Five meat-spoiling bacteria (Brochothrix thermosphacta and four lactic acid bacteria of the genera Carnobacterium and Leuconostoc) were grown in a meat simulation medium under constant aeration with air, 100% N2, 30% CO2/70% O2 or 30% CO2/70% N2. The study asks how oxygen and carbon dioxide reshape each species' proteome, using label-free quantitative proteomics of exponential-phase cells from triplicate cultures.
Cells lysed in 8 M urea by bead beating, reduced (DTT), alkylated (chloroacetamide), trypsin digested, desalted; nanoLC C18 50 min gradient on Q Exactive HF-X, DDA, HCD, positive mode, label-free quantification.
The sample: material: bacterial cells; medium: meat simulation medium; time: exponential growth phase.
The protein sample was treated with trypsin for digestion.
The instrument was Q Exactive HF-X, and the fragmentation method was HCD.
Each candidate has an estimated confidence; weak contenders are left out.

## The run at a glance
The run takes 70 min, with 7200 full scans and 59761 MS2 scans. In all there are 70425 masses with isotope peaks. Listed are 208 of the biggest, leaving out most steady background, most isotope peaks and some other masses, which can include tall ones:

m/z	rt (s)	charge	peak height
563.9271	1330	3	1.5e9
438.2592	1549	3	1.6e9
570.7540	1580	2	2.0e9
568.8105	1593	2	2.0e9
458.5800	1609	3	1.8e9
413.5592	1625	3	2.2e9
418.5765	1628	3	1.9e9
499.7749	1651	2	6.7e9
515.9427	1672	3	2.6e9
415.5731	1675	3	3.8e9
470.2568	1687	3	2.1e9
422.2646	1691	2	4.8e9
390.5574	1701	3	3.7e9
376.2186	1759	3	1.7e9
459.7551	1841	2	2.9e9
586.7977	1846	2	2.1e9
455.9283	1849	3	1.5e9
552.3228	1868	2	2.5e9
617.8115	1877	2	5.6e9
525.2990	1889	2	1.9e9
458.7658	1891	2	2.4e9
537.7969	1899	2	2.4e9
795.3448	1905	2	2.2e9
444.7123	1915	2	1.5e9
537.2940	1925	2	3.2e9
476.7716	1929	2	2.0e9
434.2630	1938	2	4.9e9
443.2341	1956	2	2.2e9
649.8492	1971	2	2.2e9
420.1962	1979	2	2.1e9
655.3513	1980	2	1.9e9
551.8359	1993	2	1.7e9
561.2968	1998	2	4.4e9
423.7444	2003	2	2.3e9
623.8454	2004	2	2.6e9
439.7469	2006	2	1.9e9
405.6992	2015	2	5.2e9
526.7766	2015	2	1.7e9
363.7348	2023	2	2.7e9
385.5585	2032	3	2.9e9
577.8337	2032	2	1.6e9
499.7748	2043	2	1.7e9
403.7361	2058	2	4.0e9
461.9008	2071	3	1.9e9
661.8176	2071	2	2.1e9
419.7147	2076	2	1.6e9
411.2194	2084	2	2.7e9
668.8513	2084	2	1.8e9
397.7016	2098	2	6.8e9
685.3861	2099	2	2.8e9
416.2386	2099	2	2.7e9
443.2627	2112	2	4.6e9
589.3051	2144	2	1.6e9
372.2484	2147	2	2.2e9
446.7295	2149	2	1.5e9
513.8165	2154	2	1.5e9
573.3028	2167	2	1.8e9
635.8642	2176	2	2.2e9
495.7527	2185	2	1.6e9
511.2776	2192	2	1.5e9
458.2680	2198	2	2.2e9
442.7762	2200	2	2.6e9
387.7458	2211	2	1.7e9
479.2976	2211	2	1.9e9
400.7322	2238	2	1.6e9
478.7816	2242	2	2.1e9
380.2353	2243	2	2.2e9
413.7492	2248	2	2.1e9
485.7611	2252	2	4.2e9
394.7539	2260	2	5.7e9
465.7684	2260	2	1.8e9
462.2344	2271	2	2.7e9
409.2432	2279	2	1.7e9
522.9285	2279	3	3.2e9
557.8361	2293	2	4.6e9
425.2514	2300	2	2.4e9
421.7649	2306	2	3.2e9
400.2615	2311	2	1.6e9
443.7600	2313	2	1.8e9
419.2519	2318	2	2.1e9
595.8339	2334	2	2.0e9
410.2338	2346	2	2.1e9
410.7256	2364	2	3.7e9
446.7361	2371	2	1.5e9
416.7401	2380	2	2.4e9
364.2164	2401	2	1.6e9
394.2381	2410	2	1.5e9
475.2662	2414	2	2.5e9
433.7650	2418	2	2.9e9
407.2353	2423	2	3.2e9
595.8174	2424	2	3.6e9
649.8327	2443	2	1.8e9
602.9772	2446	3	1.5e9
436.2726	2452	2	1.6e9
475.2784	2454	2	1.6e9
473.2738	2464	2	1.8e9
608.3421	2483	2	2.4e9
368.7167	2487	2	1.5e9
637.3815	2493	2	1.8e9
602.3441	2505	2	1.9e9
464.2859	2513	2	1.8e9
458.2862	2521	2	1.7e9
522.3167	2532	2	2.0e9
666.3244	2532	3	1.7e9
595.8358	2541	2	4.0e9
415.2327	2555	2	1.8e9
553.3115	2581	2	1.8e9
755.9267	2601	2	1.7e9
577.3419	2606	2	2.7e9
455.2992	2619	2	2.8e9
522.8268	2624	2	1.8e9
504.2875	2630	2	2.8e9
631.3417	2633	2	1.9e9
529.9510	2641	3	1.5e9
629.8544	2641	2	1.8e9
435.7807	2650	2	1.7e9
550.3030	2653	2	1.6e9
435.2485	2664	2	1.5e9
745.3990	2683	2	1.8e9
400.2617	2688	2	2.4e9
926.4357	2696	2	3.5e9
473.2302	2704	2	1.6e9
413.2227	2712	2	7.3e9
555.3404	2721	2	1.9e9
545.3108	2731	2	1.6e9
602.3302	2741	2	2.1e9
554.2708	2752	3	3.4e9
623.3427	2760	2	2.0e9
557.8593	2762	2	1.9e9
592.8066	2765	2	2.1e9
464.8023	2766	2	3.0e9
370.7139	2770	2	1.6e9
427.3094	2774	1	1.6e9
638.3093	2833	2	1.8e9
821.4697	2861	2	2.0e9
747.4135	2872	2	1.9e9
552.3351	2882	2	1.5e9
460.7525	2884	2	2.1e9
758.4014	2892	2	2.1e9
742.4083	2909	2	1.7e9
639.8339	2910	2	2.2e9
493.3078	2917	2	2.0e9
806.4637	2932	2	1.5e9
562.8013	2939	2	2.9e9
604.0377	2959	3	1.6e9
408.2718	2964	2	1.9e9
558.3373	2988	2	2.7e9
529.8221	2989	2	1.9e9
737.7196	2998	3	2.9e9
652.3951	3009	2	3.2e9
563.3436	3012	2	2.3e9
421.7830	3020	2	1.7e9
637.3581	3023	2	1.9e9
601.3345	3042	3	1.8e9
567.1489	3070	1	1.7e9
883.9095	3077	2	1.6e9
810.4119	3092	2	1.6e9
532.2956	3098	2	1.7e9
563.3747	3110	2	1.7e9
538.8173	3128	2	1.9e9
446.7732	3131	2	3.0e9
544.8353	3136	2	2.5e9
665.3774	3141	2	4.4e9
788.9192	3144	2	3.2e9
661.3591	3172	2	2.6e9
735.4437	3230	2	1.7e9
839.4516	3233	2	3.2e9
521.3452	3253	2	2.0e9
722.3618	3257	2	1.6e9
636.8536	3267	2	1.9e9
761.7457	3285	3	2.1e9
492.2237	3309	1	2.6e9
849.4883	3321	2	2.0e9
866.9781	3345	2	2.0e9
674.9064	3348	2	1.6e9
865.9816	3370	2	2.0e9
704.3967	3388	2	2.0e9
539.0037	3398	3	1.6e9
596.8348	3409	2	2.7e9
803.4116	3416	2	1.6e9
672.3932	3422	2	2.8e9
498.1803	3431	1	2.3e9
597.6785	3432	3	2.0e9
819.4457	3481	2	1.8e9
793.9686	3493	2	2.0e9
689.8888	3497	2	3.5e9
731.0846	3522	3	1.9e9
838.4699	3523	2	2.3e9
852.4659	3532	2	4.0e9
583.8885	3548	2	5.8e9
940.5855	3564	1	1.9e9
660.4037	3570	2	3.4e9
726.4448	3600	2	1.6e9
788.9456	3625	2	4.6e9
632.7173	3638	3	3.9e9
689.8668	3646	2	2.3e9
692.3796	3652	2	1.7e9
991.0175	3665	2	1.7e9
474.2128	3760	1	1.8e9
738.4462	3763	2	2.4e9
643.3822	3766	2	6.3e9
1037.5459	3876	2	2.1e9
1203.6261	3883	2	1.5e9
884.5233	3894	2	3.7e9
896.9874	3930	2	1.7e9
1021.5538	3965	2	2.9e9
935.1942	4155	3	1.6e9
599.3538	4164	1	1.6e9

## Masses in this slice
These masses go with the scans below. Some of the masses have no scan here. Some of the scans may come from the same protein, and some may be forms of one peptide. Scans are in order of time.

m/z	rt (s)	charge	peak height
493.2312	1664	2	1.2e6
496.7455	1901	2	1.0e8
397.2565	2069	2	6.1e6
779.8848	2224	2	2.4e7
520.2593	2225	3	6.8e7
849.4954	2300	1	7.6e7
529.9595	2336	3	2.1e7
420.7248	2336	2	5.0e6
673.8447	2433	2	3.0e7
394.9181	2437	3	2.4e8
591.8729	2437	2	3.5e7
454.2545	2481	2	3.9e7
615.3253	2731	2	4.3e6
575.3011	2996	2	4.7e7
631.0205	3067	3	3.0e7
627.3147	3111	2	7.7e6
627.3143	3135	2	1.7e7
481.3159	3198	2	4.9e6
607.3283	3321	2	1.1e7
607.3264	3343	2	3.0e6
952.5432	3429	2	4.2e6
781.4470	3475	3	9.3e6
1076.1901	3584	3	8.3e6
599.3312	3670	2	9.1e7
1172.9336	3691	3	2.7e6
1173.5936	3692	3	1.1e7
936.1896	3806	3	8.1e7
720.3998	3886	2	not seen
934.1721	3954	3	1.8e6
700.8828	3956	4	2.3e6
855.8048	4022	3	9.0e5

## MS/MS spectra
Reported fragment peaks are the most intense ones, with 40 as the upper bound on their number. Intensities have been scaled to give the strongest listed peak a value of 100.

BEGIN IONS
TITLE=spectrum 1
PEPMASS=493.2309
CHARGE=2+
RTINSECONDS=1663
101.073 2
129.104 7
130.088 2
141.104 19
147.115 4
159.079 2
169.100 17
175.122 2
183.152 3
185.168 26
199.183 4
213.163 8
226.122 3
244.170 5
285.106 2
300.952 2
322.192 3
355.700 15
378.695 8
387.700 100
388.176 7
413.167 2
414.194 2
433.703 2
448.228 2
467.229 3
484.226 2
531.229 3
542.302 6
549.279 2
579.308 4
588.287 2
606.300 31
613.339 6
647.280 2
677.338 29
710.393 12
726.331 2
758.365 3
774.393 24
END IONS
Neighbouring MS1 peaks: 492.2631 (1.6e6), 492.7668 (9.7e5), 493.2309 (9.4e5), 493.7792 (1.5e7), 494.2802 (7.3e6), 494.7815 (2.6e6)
Candidates, best first:
1. TGTM(ox)QEFR: 90%
Protein: Small ribosomal subunit protein bS21 (rpsU, A0A1D2LIK1)
Fragment assignments:
175.122,y1
322.192,y2
726.331,y5
414.194,y6(2+)
159.079,b2
433.703,y7-H2O(2+)
484.226,precursor-H2O(2+)
101.073,Imm-Q

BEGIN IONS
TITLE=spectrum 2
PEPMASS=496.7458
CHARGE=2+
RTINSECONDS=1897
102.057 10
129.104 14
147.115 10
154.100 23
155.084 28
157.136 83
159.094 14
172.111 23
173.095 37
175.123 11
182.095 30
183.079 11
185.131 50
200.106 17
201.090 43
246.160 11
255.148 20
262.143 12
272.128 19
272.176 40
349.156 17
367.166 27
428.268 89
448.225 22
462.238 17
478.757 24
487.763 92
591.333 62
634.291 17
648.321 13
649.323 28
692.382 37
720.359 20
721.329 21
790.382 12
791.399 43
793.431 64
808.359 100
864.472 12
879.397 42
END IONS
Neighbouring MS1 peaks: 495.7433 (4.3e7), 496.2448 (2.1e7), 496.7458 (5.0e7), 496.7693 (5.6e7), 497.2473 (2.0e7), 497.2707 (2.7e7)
Candidates, best first:
1. LASSGEWDK: 99%
Protein: Mannose-6-phosphate isomerase (manA, A0A1D2LZA3)
Fragment assignments:
147.115,y1
262.143,y2
448.225,y3
634.291,y5
721.329,y6
808.359,y7
879.397,y8
185.131,b2
129.104,y1-H2O
157.136,a2
102.057,Imm-E
159.094,Imm-W

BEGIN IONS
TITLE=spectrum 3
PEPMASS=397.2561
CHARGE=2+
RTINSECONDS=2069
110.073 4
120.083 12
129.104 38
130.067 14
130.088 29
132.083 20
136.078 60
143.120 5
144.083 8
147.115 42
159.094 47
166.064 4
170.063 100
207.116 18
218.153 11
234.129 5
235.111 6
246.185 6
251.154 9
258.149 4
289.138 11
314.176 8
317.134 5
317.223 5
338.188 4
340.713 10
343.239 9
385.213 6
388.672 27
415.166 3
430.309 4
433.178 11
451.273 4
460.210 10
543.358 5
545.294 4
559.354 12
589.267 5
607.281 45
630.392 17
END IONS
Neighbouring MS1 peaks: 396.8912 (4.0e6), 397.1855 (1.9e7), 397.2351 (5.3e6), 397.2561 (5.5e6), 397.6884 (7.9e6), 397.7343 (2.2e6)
Candidates, best first:
1. LHSIPVK: 99%
Protein: Mannose-6-phosphate isomerase (manA, A0A1D2LZA3)
Fragment assignments:
147.115,y1
246.185,y2
343.239,y3
543.358,y5
340.713,y6(2+)
251.154,b2
338.188,b3
451.273,b4
129.104,y1-H2O
130.088,y1-NH3
110.073,Imm-H

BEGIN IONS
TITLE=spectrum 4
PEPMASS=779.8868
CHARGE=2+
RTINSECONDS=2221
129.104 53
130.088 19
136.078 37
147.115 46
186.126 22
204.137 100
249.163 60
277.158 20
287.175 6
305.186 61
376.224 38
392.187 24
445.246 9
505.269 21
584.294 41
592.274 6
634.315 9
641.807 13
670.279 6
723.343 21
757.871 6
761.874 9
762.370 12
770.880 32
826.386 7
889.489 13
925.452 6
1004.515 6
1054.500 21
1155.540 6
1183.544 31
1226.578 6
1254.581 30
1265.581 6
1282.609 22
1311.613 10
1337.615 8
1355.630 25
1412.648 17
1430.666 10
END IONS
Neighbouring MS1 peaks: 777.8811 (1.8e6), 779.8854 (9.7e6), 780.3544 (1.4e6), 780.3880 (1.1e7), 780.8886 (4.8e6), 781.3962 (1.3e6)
Candidates, best first:
1. LYDYDRVEEATGK: 99%
Protein: Mannose-6-phosphate isomerase (manA, A0A1D2LZA3)
Fragment assignments:
147.115,y1
204.137,y2
305.186,y3
376.224,y4
505.269,y5
634.315,y6
889.489,y8
445.246,y8(2+)
1004.515,y9
584.294,y10(2+)
1282.609,y11
641.807,y11(2+)
723.343,y12(2+)
277.158,b2
392.187,b3
670.279,b5
826.386,b6
925.452,b7
1054.500,b8
1183.544,b9
592.274,b9(2+)
1254.581,b10
1355.630,b11
1412.648,b12
129.104,y1-H2O
130.088,y1-NH3
186.126,y2-H2O
287.175,y3-H2O
1265.581,y11-NH3
1337.615,b11-H2O
249.163,a2
770.880,precursor-H2O(2+)
136.078,Imm-Y

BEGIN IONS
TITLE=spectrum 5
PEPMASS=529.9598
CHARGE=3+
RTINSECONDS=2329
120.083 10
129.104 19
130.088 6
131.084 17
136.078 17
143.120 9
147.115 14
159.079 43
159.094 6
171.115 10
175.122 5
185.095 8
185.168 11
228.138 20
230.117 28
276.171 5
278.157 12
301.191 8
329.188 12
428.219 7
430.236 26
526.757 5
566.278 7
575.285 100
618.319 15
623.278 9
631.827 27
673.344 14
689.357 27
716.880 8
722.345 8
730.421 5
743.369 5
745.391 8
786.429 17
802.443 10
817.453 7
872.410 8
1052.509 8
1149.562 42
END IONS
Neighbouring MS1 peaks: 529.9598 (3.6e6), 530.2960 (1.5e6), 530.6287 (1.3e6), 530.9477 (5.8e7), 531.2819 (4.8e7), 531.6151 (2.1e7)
Candidates, best first:
1. LKGNMEIIASTPGEK: 90%
Protein: Mannose-6-phosphate isomerase (manA, A0A1D2LZA3)
Fragment assignments:
147.115,y1
430.236,y4
618.319,y6
689.357,y7
802.443,y8
673.344,b6
786.429,b7
129.104,y1-H2O
130.088,y1-NH3
Likely co-fragmented peptide: TGAVIPSDKVTDEMK [z=3] - b2 159.079, b3 230.117, y2 278.157, b4 329.188, y5 623.278, y6 722.345, y9 1052.509, y10 1149.562

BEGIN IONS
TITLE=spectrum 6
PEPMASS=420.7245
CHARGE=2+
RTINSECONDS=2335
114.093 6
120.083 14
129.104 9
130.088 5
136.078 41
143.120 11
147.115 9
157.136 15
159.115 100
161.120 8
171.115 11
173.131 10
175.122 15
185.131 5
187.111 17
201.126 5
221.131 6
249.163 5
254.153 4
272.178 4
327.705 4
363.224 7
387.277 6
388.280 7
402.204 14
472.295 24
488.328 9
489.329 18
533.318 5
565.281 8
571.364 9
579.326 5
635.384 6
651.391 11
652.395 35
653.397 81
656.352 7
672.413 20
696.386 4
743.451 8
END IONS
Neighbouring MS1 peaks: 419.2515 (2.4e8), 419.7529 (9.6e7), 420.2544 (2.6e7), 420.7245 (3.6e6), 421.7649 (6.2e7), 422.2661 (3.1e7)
Candidates, best first:
1. GSYC(cam)LLK: 90%
Protein: Insulinase family protein (BTBSAS_30147, A0A1D2LKA1)
Fragment assignments:
147.115,y1
533.318,y4
696.386,y5
130.088,y1-NH3
136.078,Imm-Y

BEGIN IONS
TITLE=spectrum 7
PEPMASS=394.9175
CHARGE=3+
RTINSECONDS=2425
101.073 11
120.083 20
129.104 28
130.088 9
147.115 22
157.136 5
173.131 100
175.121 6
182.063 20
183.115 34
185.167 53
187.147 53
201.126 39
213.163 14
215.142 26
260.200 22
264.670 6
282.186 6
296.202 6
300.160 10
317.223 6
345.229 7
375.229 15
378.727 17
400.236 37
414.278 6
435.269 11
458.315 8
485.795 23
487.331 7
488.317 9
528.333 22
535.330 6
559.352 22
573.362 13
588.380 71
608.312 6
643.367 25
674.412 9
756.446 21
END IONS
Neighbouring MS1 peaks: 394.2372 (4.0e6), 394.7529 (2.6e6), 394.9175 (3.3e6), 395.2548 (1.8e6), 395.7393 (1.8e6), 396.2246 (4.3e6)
Candidates, best first:
1. LVTLLDKPAGR: 99%
Protein: Hypoxanthine phosphoribosyltransferase (hpt, A0A1D2L0M0)
Fragment assignments:
175.121,y1
400.236,y4
528.333,y5
264.670,y5(2+)
643.367,y6
756.446,y7
378.727,y7(2+)
435.269,y8(2+)
485.795,y9(2+)
535.330,y10(2+)
213.163,b2
296.202,b3-H2O
185.167,a2
Likely co-fragmented peptide: EVALDIK [z=2] - y1 147.115, y2 260.200, b3 300.160, y3 375.229, y4 488.317, y5 559.352

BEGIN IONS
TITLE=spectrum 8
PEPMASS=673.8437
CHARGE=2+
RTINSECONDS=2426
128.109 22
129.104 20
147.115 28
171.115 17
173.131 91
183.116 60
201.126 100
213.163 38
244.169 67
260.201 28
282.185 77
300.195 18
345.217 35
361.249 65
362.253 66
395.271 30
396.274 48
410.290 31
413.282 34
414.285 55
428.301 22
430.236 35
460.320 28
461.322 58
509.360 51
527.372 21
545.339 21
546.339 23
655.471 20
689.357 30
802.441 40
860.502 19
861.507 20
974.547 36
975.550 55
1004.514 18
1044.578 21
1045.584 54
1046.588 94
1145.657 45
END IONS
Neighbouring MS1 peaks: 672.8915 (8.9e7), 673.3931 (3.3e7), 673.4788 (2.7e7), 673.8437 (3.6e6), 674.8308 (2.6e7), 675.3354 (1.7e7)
Compared with scan 5, this peptide measures about 241.18 Da lighter. Shared peaks include that scan's y1, y4, y7 and y8.
Candidates, best first:
1. GNMEIIASTPGEK: 90%
Protein: Mannose-6-phosphate isomerase (manA, A0A1D2LZA3)
Fragment assignments:
147.115,y1
430.236,y4
689.357,y7
802.441,y8
129.104,y1-H2O

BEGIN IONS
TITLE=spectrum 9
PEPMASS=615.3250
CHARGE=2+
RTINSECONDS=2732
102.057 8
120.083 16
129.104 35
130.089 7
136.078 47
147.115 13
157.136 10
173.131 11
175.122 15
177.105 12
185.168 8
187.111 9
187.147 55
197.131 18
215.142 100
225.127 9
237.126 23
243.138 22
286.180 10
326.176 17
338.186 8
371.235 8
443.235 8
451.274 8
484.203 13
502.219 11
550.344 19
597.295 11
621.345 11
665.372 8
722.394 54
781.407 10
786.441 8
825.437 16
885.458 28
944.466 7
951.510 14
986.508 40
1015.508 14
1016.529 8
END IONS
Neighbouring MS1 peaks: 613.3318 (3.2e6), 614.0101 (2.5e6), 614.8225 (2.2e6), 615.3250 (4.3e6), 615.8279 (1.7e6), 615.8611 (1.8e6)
Candidates, best first:
1. EITYGDVIYR selected as M+1: 90%
Fragment assignments:
175.122,y1
338.186,y2
451.274,y3
550.344,y4
665.372,y5
722.394,y6
885.458,y7
443.235,y7(2+)
986.508,y8
243.138,b2
225.127,b2-H2O
326.176,b3-H2O
102.057,a1
215.142,a2
136.078,Imm-Y

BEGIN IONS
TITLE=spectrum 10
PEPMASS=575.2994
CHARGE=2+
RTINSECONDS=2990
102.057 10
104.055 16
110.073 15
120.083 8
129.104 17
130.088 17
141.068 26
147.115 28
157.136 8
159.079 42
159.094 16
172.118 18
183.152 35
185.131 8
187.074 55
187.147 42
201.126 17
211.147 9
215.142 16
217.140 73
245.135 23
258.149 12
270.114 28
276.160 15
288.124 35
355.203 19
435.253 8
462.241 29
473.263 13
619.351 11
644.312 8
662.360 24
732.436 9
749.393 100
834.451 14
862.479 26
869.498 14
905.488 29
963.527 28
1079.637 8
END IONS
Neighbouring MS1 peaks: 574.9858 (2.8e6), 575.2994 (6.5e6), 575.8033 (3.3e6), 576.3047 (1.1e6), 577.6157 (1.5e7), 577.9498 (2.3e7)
Candidates, best first:
1. GETLSSLWEK: 99%
Protein: Mannose-6-phosphate isomerase (manA, A0A1D2LZA3)
Fragment assignments:
147.115,y1
276.160,y2
462.241,y3
662.360,y5
749.393,y6
862.479,y7
963.527,y8
187.074,b2
288.124,b3
129.104,y1-H2O
130.088,y1-NH3
258.149,y2-H2O
473.263,y8-H2O(2+)
270.114,b3-H2O
159.079,a2
187.147,internal-TL-CO
201.126,internal-LS
215.142,internal-TL
102.057,Imm-E
159.094,Imm-W

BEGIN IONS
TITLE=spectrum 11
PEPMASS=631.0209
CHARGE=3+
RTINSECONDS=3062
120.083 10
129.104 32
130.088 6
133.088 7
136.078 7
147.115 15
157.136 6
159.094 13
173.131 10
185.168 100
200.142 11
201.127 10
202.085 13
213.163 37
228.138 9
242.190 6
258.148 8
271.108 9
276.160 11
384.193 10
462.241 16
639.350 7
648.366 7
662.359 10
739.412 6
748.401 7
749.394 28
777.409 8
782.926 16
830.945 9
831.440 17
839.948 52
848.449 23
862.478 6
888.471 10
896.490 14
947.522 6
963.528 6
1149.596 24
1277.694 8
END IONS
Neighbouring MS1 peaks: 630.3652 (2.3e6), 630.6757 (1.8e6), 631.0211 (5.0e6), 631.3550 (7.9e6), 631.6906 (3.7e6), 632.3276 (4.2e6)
Against scan 10, this peptide measures about 741.46 Da heavier. Shared peaks include scan 10's y1, y2, y3, y5, y6, y7 and y8.
Candidates, best first:
1. VLNSSLKGETLSSLWEK: 99%
Protein: Mannose-6-phosphate isomerase (manA, A0A1D2LZA3)
Fragment assignments:
147.115,y1
276.160,y2
462.241,y3
662.359,y5
749.394,y6
862.478,y7
963.528,y8
1149.596,y10
1277.694,y11
639.350,y11(2+)
739.412,y13(2+)
782.926,y14(2+)
839.948,y15(2+)
896.490,y16(2+)
213.163,b2
129.104,y1-H2O
130.088,y1-NH3
258.148,y2-H2O
830.945,y15-H2O(2+)
831.440,y15-NH3(2+)
185.168,a2
173.131,internal-SL-CO
200.142,internal-LN-CO
201.127,internal-SL
202.085,internal-NS
228.138,internal-LN
242.190,internal-LK
159.094,Imm-W

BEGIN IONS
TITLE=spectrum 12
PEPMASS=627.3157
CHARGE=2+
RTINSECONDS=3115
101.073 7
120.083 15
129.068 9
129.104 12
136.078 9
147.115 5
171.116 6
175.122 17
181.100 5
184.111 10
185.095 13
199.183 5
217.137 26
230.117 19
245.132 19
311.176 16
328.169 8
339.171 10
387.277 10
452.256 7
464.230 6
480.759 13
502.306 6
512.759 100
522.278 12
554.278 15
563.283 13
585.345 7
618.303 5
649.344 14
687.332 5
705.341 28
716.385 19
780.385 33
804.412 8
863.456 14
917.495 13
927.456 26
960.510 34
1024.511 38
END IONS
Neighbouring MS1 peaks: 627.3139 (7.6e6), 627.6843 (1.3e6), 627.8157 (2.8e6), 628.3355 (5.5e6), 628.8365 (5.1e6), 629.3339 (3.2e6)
Candidates, best first:
1. GATPFMM(ox)DLVR: 95%
Protein: Hypoxanthine phosphoribosyltransferase (hpt, A0A1D2L0M0)
Fragment assignments:
175.122,y1
387.277,y3
502.306,y4
649.344,y5
780.385,y6
927.456,y7
464.230,y7(2+)
1024.511,y8
512.759,y8(2+)
563.283,y9(2+)
129.068,b2
230.117,b3
585.345,y5-CH4SO
716.385,y6-CH4SO
863.456,y7-CH4SO
960.510,y8-CH4SO
480.759,y8-CH4SO(2+)
554.278,y9-H2O(2+)
101.073,a2
618.303,precursor-H2O(2+)
217.137,internal-PF-CO
245.132,internal-PF
120.083,Imm-F

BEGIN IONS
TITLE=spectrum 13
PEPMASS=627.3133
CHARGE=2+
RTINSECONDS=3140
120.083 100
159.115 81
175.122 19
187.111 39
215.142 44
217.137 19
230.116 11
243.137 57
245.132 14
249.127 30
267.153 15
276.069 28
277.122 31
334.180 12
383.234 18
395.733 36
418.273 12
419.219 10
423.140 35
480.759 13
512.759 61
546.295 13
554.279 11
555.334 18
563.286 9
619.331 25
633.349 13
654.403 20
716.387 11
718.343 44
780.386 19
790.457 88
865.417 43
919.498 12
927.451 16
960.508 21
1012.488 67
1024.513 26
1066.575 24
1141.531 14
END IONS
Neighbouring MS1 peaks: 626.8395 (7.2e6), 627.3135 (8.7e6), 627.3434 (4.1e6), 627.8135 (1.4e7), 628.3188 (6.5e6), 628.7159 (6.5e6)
Same precursor as scan 12 and at about the same time. A modification may sit on another residue here, which would move the fragments between the two sites. Recurring here: that scan's b3, y1, y6, y7, y8, y8(2+) and y9(2+).
Candidates, best first:
1. GATPFM(ox)MDLVR: 95%
Protein: Hypoxanthine phosphoribosyltransferase (hpt, A0A1D2L0M0)
Fragment assignments:
175.122,y1
633.349,y5
780.386,y6
927.451,y7
1024.513,y8
512.759,y8(2+)
563.286,y9(2+)
230.116,b3
716.387,y6-CH4SO
960.508,y8-CH4SO
480.759,y8-CH4SO(2+)
554.279,y9-H2O(2+)
120.083,Imm-F

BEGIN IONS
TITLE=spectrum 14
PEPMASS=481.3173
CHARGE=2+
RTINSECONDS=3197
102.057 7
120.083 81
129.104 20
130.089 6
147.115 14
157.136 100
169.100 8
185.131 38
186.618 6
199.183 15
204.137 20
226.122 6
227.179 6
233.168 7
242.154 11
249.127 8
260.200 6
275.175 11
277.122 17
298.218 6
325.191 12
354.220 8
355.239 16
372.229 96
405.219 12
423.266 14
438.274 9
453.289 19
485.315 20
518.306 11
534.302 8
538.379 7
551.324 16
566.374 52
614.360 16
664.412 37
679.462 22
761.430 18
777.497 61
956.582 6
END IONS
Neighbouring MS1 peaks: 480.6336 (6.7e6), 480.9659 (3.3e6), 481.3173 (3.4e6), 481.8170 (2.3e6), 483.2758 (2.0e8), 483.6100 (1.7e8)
Candidates, best first:
1. IAILGLAYK: 98%
Protein: Nucleotide sugar dehydrogenase (RAK27_02085, A0AAW9K299, Carnobacterium maltaromaticum)
Fragment assignments:
147.115,y1
551.324,y5
664.412,y6
777.497,y7
185.131,b2
298.218,b3
129.104,y1-H2O
130.089,y1-NH3
534.302,y5-NH3
157.136,a2
242.154,internal-GLA
355.239,internal-AILG
405.219,internal-GLAY
Likely co-fragmented peptide: KPVGAILFEIPAGK [z=3] - y2 204.137, y3 275.175, y4 372.229, b5 453.289, y5 485.315, b6 566.374, y6 614.360, b7 679.462, y7 761.430

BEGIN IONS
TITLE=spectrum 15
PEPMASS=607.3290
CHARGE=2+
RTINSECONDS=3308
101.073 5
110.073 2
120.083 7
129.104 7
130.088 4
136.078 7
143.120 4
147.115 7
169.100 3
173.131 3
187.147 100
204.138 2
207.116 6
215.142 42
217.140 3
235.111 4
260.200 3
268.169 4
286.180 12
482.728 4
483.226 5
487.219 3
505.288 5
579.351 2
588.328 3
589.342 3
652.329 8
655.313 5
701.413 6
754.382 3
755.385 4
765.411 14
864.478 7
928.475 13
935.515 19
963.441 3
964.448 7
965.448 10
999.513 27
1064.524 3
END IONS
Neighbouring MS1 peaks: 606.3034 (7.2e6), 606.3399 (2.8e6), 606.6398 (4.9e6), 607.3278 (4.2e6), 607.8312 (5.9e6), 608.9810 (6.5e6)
Candidates, best first:
1. TLAYLM(ox)NMLK: 95%
Protein: Hypoxanthine phosphoribosyltransferase (hpt, A0A1D2L0M0)
Fragment assignments:
147.115,y1
260.200,y2
505.288,y4
652.329,y5
765.411,y6
928.475,y7
999.513,y8
215.142,b2
286.180,b3
129.104,y1-H2O
130.088,y1-NH3
588.328,y5-CH4SO
701.413,y6-CH4SO
864.478,y7-CH4SO
935.515,y8-CH4SO
268.169,b3-H2O
187.147,a2
207.116,internal-AY-CO
235.111,internal-AY
136.078,Imm-Y

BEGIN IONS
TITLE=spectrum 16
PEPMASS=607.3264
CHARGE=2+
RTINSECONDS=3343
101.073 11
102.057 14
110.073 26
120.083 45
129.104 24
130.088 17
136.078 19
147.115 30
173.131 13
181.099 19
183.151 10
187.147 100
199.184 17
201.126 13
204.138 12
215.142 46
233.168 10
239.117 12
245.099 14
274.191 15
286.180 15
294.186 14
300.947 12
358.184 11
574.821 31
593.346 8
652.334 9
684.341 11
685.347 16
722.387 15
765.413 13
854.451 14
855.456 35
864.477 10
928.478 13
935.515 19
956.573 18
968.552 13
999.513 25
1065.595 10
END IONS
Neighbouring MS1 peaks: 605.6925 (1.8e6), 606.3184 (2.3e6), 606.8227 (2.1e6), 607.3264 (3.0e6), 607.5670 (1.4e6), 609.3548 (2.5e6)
The same precursor as scan 15. The peaks in common include scan 15's b2, b3, y1, y6, y7 and y8.
Candidates, best first:
1. TLAYLM(ox)NMLK: 50%
2. TLAYLMNM(ox)LK: 35%
The fragments leave the site open.
Protein: Hypoxanthine phosphoribosyltransferase (hpt, A0A1D2L0M0)
Fragment assignments (best match):
147.115,y1
765.413,y6
928.478,y7
999.513,y8
215.142,b2
286.180,b3
129.104,y1-H2O
130.088,y1-NH3
864.477,y7-CH4SO
935.515,y8-CH4SO
187.147,a2
136.078,Imm-Y

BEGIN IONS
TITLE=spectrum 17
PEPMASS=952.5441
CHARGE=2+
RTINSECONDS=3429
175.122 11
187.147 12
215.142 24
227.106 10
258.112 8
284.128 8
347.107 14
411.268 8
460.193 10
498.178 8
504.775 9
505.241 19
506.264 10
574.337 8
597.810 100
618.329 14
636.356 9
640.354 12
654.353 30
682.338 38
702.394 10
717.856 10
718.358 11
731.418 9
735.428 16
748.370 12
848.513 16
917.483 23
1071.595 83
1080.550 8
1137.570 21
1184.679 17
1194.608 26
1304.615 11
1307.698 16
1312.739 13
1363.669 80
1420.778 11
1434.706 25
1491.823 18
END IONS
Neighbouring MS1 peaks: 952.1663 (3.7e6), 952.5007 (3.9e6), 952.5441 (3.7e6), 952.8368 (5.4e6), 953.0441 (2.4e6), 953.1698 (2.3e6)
Candidates, best first:
1. TIITYQLPLITSQQER: 90%
Protein: Insulinase family protein (BTBSAS_30147, A0A1D2LKA1)
Fragment assignments:
175.122,y1
748.370,y6
1071.595,y9
1184.679,y10
1312.739,y11
215.142,b2
411.268,b4-H2O
574.337,b5-H2O
702.394,b6-H2O
187.147,a2

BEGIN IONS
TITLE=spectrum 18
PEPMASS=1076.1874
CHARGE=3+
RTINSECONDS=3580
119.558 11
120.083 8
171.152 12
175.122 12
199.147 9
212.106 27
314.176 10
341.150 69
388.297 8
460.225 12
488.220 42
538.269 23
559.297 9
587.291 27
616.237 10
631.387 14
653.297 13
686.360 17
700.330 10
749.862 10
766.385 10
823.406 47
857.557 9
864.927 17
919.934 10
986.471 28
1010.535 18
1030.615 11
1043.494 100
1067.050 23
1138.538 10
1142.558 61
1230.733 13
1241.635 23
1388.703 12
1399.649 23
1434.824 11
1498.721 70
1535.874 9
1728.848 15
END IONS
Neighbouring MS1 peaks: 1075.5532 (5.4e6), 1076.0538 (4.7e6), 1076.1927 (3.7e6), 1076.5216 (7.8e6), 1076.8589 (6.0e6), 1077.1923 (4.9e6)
Candidates, best first:
1. VVDIEVDHAC(cam)FNVPNEFVVGYGLDYAER: 90%
Protein: Hypoxanthine phosphoribosyltransferase (hpt, A0A1D2L0M0)
Fragment assignments:
175.122,y1
538.269,y4
653.297,y5
766.385,y6
823.406,y7
986.471,y8
1043.494,y9
1142.558,y10
1241.635,y11
1388.703,y12
1728.848,y15
864.927,y15(2+)
199.147,b2
314.176,b3
1138.538,b10
1399.649,b12
700.330,b12(2+)
1498.721,b13
749.862,b13(2+)
919.934,b16(2+)
171.152,a2
212.106,internal-PN
341.150,internal-PNE
488.220,internal-PNEF
587.291,internal-PNEFV
686.360,internal-PNEFVV
120.083,Imm-F
Likely co-fragmented peptide: MPEEETGFSLGDLLGADKLK [z=2] - y3 388.297, b5 616.237, y6 631.387, y8 857.557

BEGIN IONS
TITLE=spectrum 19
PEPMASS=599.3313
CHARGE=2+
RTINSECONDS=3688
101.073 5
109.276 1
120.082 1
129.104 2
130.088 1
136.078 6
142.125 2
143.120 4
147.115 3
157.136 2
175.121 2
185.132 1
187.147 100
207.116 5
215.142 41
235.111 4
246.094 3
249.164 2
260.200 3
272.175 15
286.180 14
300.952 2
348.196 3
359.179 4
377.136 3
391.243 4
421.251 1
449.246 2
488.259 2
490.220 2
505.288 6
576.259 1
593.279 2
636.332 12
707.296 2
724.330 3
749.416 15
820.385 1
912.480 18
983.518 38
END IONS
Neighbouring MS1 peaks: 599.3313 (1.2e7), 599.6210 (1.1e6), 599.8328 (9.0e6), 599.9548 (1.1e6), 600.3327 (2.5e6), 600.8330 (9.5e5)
Compared with scan 15, this peptide measures about 16.00 Da lighter. Shared peaks include scan 15's b2, b3, y1, y2 and y4. Moved by the same mass: that scan's y5 to 636.332, y6 to 749.416, y7 to 912.480, y8 to 983.518.
Candidates, best first:
1. TLAYLMNMLK: 99%
Protein: Hypoxanthine phosphoribosyltransferase (hpt, A0A1D2L0M0)
Fragment assignments:
147.115,y1
260.200,y2
391.243,y3
505.288,y4
636.332,y5
749.416,y6
912.480,y7
983.518,y8
215.142,b2
286.180,b3
449.246,b4
129.104,y1-H2O
130.088,y1-NH3
488.259,y4-NH3
187.147,a2
421.251,a4
157.136,internal-LA-CO
185.132,internal-LA
207.116,internal-AY-CO
235.111,internal-AY
246.094,internal-MN
348.196,internal-LAY
359.179,internal-LMN
377.136,internal-MNM
490.220,internal-LMNM
136.078,Imm-Y

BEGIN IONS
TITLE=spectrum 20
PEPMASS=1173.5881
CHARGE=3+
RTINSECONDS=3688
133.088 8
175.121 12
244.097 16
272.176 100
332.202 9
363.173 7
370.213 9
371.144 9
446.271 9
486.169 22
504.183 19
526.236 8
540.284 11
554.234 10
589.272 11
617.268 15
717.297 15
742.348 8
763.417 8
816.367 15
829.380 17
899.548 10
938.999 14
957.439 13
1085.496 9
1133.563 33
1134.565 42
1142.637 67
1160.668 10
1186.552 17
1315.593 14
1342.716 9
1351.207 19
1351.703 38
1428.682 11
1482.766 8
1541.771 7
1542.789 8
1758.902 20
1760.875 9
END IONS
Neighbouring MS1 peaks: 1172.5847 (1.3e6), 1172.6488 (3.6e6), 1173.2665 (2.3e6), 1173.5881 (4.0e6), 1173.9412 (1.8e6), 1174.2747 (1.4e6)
Candidates, best first:
1. AGDFYYVPSGTVHAIGAGIVILETQQSSDTTYR selected as M+2: 90%
Protein: Mannose-6-phosphate isomerase (manA, A0A1D2LZA3)
Fragment assignments:
175.121,y1
540.284,y4
742.348,y6
829.380,y7
957.439,y8
1085.496,y9
1186.552,y10
1315.593,y11
1428.682,y12
1541.771,y13
1351.207,y26(2+)
244.097,b3
554.234,b5
717.297,b6
816.367,b7
526.236,a5
1758.902,precursor(2+)
1351.703,y26(2+) 13C

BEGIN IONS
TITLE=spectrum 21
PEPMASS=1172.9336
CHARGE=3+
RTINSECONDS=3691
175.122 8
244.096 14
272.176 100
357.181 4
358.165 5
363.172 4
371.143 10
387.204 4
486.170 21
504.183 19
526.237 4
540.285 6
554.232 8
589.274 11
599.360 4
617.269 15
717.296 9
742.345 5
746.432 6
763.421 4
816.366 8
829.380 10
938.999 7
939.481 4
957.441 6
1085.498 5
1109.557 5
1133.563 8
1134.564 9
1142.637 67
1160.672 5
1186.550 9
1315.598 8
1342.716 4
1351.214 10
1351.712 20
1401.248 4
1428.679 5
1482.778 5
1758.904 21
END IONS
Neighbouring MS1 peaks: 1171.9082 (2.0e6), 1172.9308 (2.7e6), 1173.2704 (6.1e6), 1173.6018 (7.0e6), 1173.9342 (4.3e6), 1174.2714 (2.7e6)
Candidates, best first:
1. AGDFYYVPSGTVHAIGAGIVILETQQSSDTTYR: 90%
Protein: Mannose-6-phosphate isomerase (manA, A0A1D2LZA3)
Fragment assignments:
175.122,y1
540.285,y4
742.345,y6
829.380,y7
957.441,y8
1085.498,y9
1186.550,y10
1315.598,y11
1428.679,y12
1351.214,y26(2+)
244.096,b3
554.232,b5
717.296,b6
816.366,b7
526.237,a5
1351.712,y26(2+) 13C

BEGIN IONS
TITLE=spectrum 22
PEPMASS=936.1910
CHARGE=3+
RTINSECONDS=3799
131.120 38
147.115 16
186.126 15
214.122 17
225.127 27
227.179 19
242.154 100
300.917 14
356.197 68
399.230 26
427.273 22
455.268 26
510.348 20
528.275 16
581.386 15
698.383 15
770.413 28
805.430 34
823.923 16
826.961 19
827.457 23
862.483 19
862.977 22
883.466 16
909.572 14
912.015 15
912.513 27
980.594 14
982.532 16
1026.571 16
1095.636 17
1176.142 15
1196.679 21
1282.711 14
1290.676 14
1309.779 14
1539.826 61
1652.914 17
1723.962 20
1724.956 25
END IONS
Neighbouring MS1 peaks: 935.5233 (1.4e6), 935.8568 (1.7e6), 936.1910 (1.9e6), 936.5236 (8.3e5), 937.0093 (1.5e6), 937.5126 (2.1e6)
Candidates, best first: no confident match

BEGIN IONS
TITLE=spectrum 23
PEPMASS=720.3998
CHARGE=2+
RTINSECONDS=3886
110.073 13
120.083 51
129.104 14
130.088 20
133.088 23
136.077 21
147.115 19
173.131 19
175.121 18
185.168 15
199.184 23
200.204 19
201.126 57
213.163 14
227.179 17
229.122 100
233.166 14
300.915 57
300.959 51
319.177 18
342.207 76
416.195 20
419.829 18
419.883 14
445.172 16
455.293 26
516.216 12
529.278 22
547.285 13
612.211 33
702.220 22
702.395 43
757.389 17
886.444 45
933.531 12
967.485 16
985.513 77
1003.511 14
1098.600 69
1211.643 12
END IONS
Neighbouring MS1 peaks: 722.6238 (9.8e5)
Candidates, best first:
1. DLIIVEDIID(-h2o)SGR: 90%
Protein: Hypoxanthine phosphoribosyltransferase (hpt, A0A1D2L0M0)
Fragment assignments:
175.121,y1
319.177,y3
416.195,y4
529.278,y5
757.389,y7
886.444,y8
985.513,y9
1098.600,y10
229.122,b2
342.207,b3
455.293,b4
967.485,y9-H2O
201.126,a2
185.168,internal-IV-CO
199.184,internal-LI-CO
213.163,internal-IV
227.179,internal-LI

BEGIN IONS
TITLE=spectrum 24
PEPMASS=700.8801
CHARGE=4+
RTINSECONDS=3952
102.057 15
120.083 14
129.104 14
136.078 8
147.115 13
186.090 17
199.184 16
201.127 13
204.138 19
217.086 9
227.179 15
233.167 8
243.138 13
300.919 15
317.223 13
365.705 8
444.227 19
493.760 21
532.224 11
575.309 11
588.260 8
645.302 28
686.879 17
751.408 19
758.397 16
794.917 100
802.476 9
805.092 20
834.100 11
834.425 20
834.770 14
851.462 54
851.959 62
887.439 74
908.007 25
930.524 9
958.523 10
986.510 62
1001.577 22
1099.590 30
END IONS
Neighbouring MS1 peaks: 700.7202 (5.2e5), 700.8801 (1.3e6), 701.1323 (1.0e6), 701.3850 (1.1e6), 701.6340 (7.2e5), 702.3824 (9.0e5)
Candidates, best first:
1. MREDILEVLISEEEIAQKVEELGK: 99%
Protein: Hypoxanthine phosphoribosyltransferase (hpt, A0A1D2L0M0)
Fragment assignments:
147.115,y1
204.138,y2
317.223,y3
575.309,y5
802.476,y7
930.524,y8
1001.577,y9
686.879,y12(2+)
751.408,y13(2+)
794.917,y14(2+)
851.462,y15(2+)
908.007,y16(2+)
532.224,b4
645.302,b5
758.397,b6
887.439,b7
444.227,b7(2+)
986.510,b8
493.760,b8(2+)
1099.590,b9
129.104,y1-H2O
199.184,internal-IL-CO
201.127,internal-IS
217.086,internal-SE
227.179,internal-IL
243.138,internal-LE
102.057,Imm-E
851.959,y15(2+) 13C

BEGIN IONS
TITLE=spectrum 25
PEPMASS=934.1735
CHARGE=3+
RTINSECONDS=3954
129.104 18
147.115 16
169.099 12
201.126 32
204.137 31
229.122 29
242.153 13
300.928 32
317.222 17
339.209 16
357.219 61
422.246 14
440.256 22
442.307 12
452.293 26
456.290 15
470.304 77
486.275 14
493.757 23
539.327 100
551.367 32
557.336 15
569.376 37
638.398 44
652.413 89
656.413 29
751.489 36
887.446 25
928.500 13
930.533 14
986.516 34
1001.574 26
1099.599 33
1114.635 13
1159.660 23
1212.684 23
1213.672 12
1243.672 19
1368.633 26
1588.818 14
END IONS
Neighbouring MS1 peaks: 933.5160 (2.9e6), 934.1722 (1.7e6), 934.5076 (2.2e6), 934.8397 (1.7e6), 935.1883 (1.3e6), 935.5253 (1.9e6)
Same neutral mass as scan 24, in a different charge state and at about the same time. The peaks in common include that scan's b8, b8(2+), b9, y1, y2, y3, y8 and y9.
Candidates, best first:
1. MREDILEVLISEEEIAQKVEELGK: 90%
Protein: Hypoxanthine phosphoribosyltransferase (hpt, A0A1D2L0M0)
Fragment assignments:
147.115,y1
204.137,y2
317.222,y3
930.533,y8
1001.574,y9
1114.635,y10
1243.672,y11
1588.818,y14
887.446,b7
986.516,b8
493.757,b8(2+)
1099.599,b9
1212.684,b10
129.104,y1-H2O
928.500,precursor-NH3(3+)
339.209,internal-KVE-H2O
357.219,internal-KVE

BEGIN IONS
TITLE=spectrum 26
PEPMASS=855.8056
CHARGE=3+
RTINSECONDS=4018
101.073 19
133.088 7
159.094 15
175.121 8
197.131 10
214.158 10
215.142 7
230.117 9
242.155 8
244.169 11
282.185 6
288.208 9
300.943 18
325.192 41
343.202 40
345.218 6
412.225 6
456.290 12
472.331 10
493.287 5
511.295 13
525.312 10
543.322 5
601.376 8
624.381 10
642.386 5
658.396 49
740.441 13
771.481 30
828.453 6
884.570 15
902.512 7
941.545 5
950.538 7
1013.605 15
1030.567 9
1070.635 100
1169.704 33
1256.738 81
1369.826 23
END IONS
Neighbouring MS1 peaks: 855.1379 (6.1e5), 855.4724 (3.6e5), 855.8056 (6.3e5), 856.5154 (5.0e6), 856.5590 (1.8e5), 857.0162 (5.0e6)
Candidates, best first:
1. QLLPHTLSLSEWQQMIAEITPK selected as M+2: 60%
2. none of these: 40%
Protein: Insulinase family protein (BTBSAS_30147, A0A1D2LKA1), if the peptide is right
Fragment assignments:
244.169,y2
345.218,y3
658.396,y6
771.481,y7
902.512,y8
1030.567,y9
242.155,b2
828.453,y14-H2O(2+)
101.073,a1
214.158,a2
159.094,Imm-W

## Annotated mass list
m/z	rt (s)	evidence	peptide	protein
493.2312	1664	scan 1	TGTM(ox)QEFR	rpsU
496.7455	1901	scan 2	LASSGEWDK	manA
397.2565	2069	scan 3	LHSIPVK	manA
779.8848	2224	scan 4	LYDYDRVEEATGK	manA
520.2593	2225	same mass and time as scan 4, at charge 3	LYDYDRVEEATGK	manA
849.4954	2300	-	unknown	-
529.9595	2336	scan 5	LKGNMEIIASTPGEK	manA
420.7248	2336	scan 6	GSYC(cam)LLK	Insulinase family protein (A0A1D2LKA1)
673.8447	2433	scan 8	GNMEIIASTPGEK	manA
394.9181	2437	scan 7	LVTLLDKPAGR	hpt
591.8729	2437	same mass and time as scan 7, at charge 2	LVTLLDKPAGR	hpt
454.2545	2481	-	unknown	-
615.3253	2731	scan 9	EITYGDVIYR selected as M+1	-
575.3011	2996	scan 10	GETLSSLWEK	manA
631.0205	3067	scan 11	VLNSSLKGETLSSLWEK	manA
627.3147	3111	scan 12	GATPFMM(ox)DLVR	hpt
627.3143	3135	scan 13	GATPFM(ox)MDLVR	hpt
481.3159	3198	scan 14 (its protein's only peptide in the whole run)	IAILGLAYK	Nucleotide sugar dehydrogenase (A0AAW9K299) (rests on one peptide)
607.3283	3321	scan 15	TLAYLM(ox)NMLK	hpt
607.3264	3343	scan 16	TLAYLM(ox)NMLK (site uncertain)	hpt
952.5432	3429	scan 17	TIITYQLPLITSQQER	Insulinase family protein (A0A1D2LKA1)
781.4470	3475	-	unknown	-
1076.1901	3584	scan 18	VVDIEVDHAC(cam)FNVPNEFVVGYGLDYAER	hpt
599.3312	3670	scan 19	TLAYLMNMLK	hpt
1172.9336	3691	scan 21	AGDFYYVPSGTVHAIGAGIVILETQQSSDTTYR	manA
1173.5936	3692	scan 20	AGDFYYVPSGTVHAIGAGIVILETQQSSDTTYR selected as M+2	manA
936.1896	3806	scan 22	unknown	-
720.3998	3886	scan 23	DLIIVEDIID(-h2o)SGR	hpt
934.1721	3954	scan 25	MREDILEVLISEEEIAQKVEELGK	hpt
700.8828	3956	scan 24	MREDILEVLISEEEIAQKVEELGK	hpt
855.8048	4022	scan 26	QLLPHTLSLSEWQQMIAEITPK selected as M+2 (uncertain)	Insulinase family protein (A0A1D2LKA1), if the peptide is right

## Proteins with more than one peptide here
- Scans 2, 3, 4, 5, 8, 10, 11, 20 and 21: 8 peptides of Mannose-6-phosphate isomerase (manA, A0A1D2LZA3). These scans cover residues 50-66, 142-150, 152-204 and 304-318 of its 320 residues.
- Scans 6 and 17: 2 peptides of Insulinase family protein (BTBSAS_30147, A0A1D2LKA1). These scans cover residues 258-273 and 414-420 of its 429 residues. Scan 26 may belong here too.
- Scans 7, 12, 13, 15, 16, 18, 19, 23, 24 and 25: 6 peptides of Hypoxanthine phosphoribosyltransferase (hpt, A0A1D2L0M0). These scans cover residues 1-24, 43-53, 93-115 and 124-162 of its 179 residues.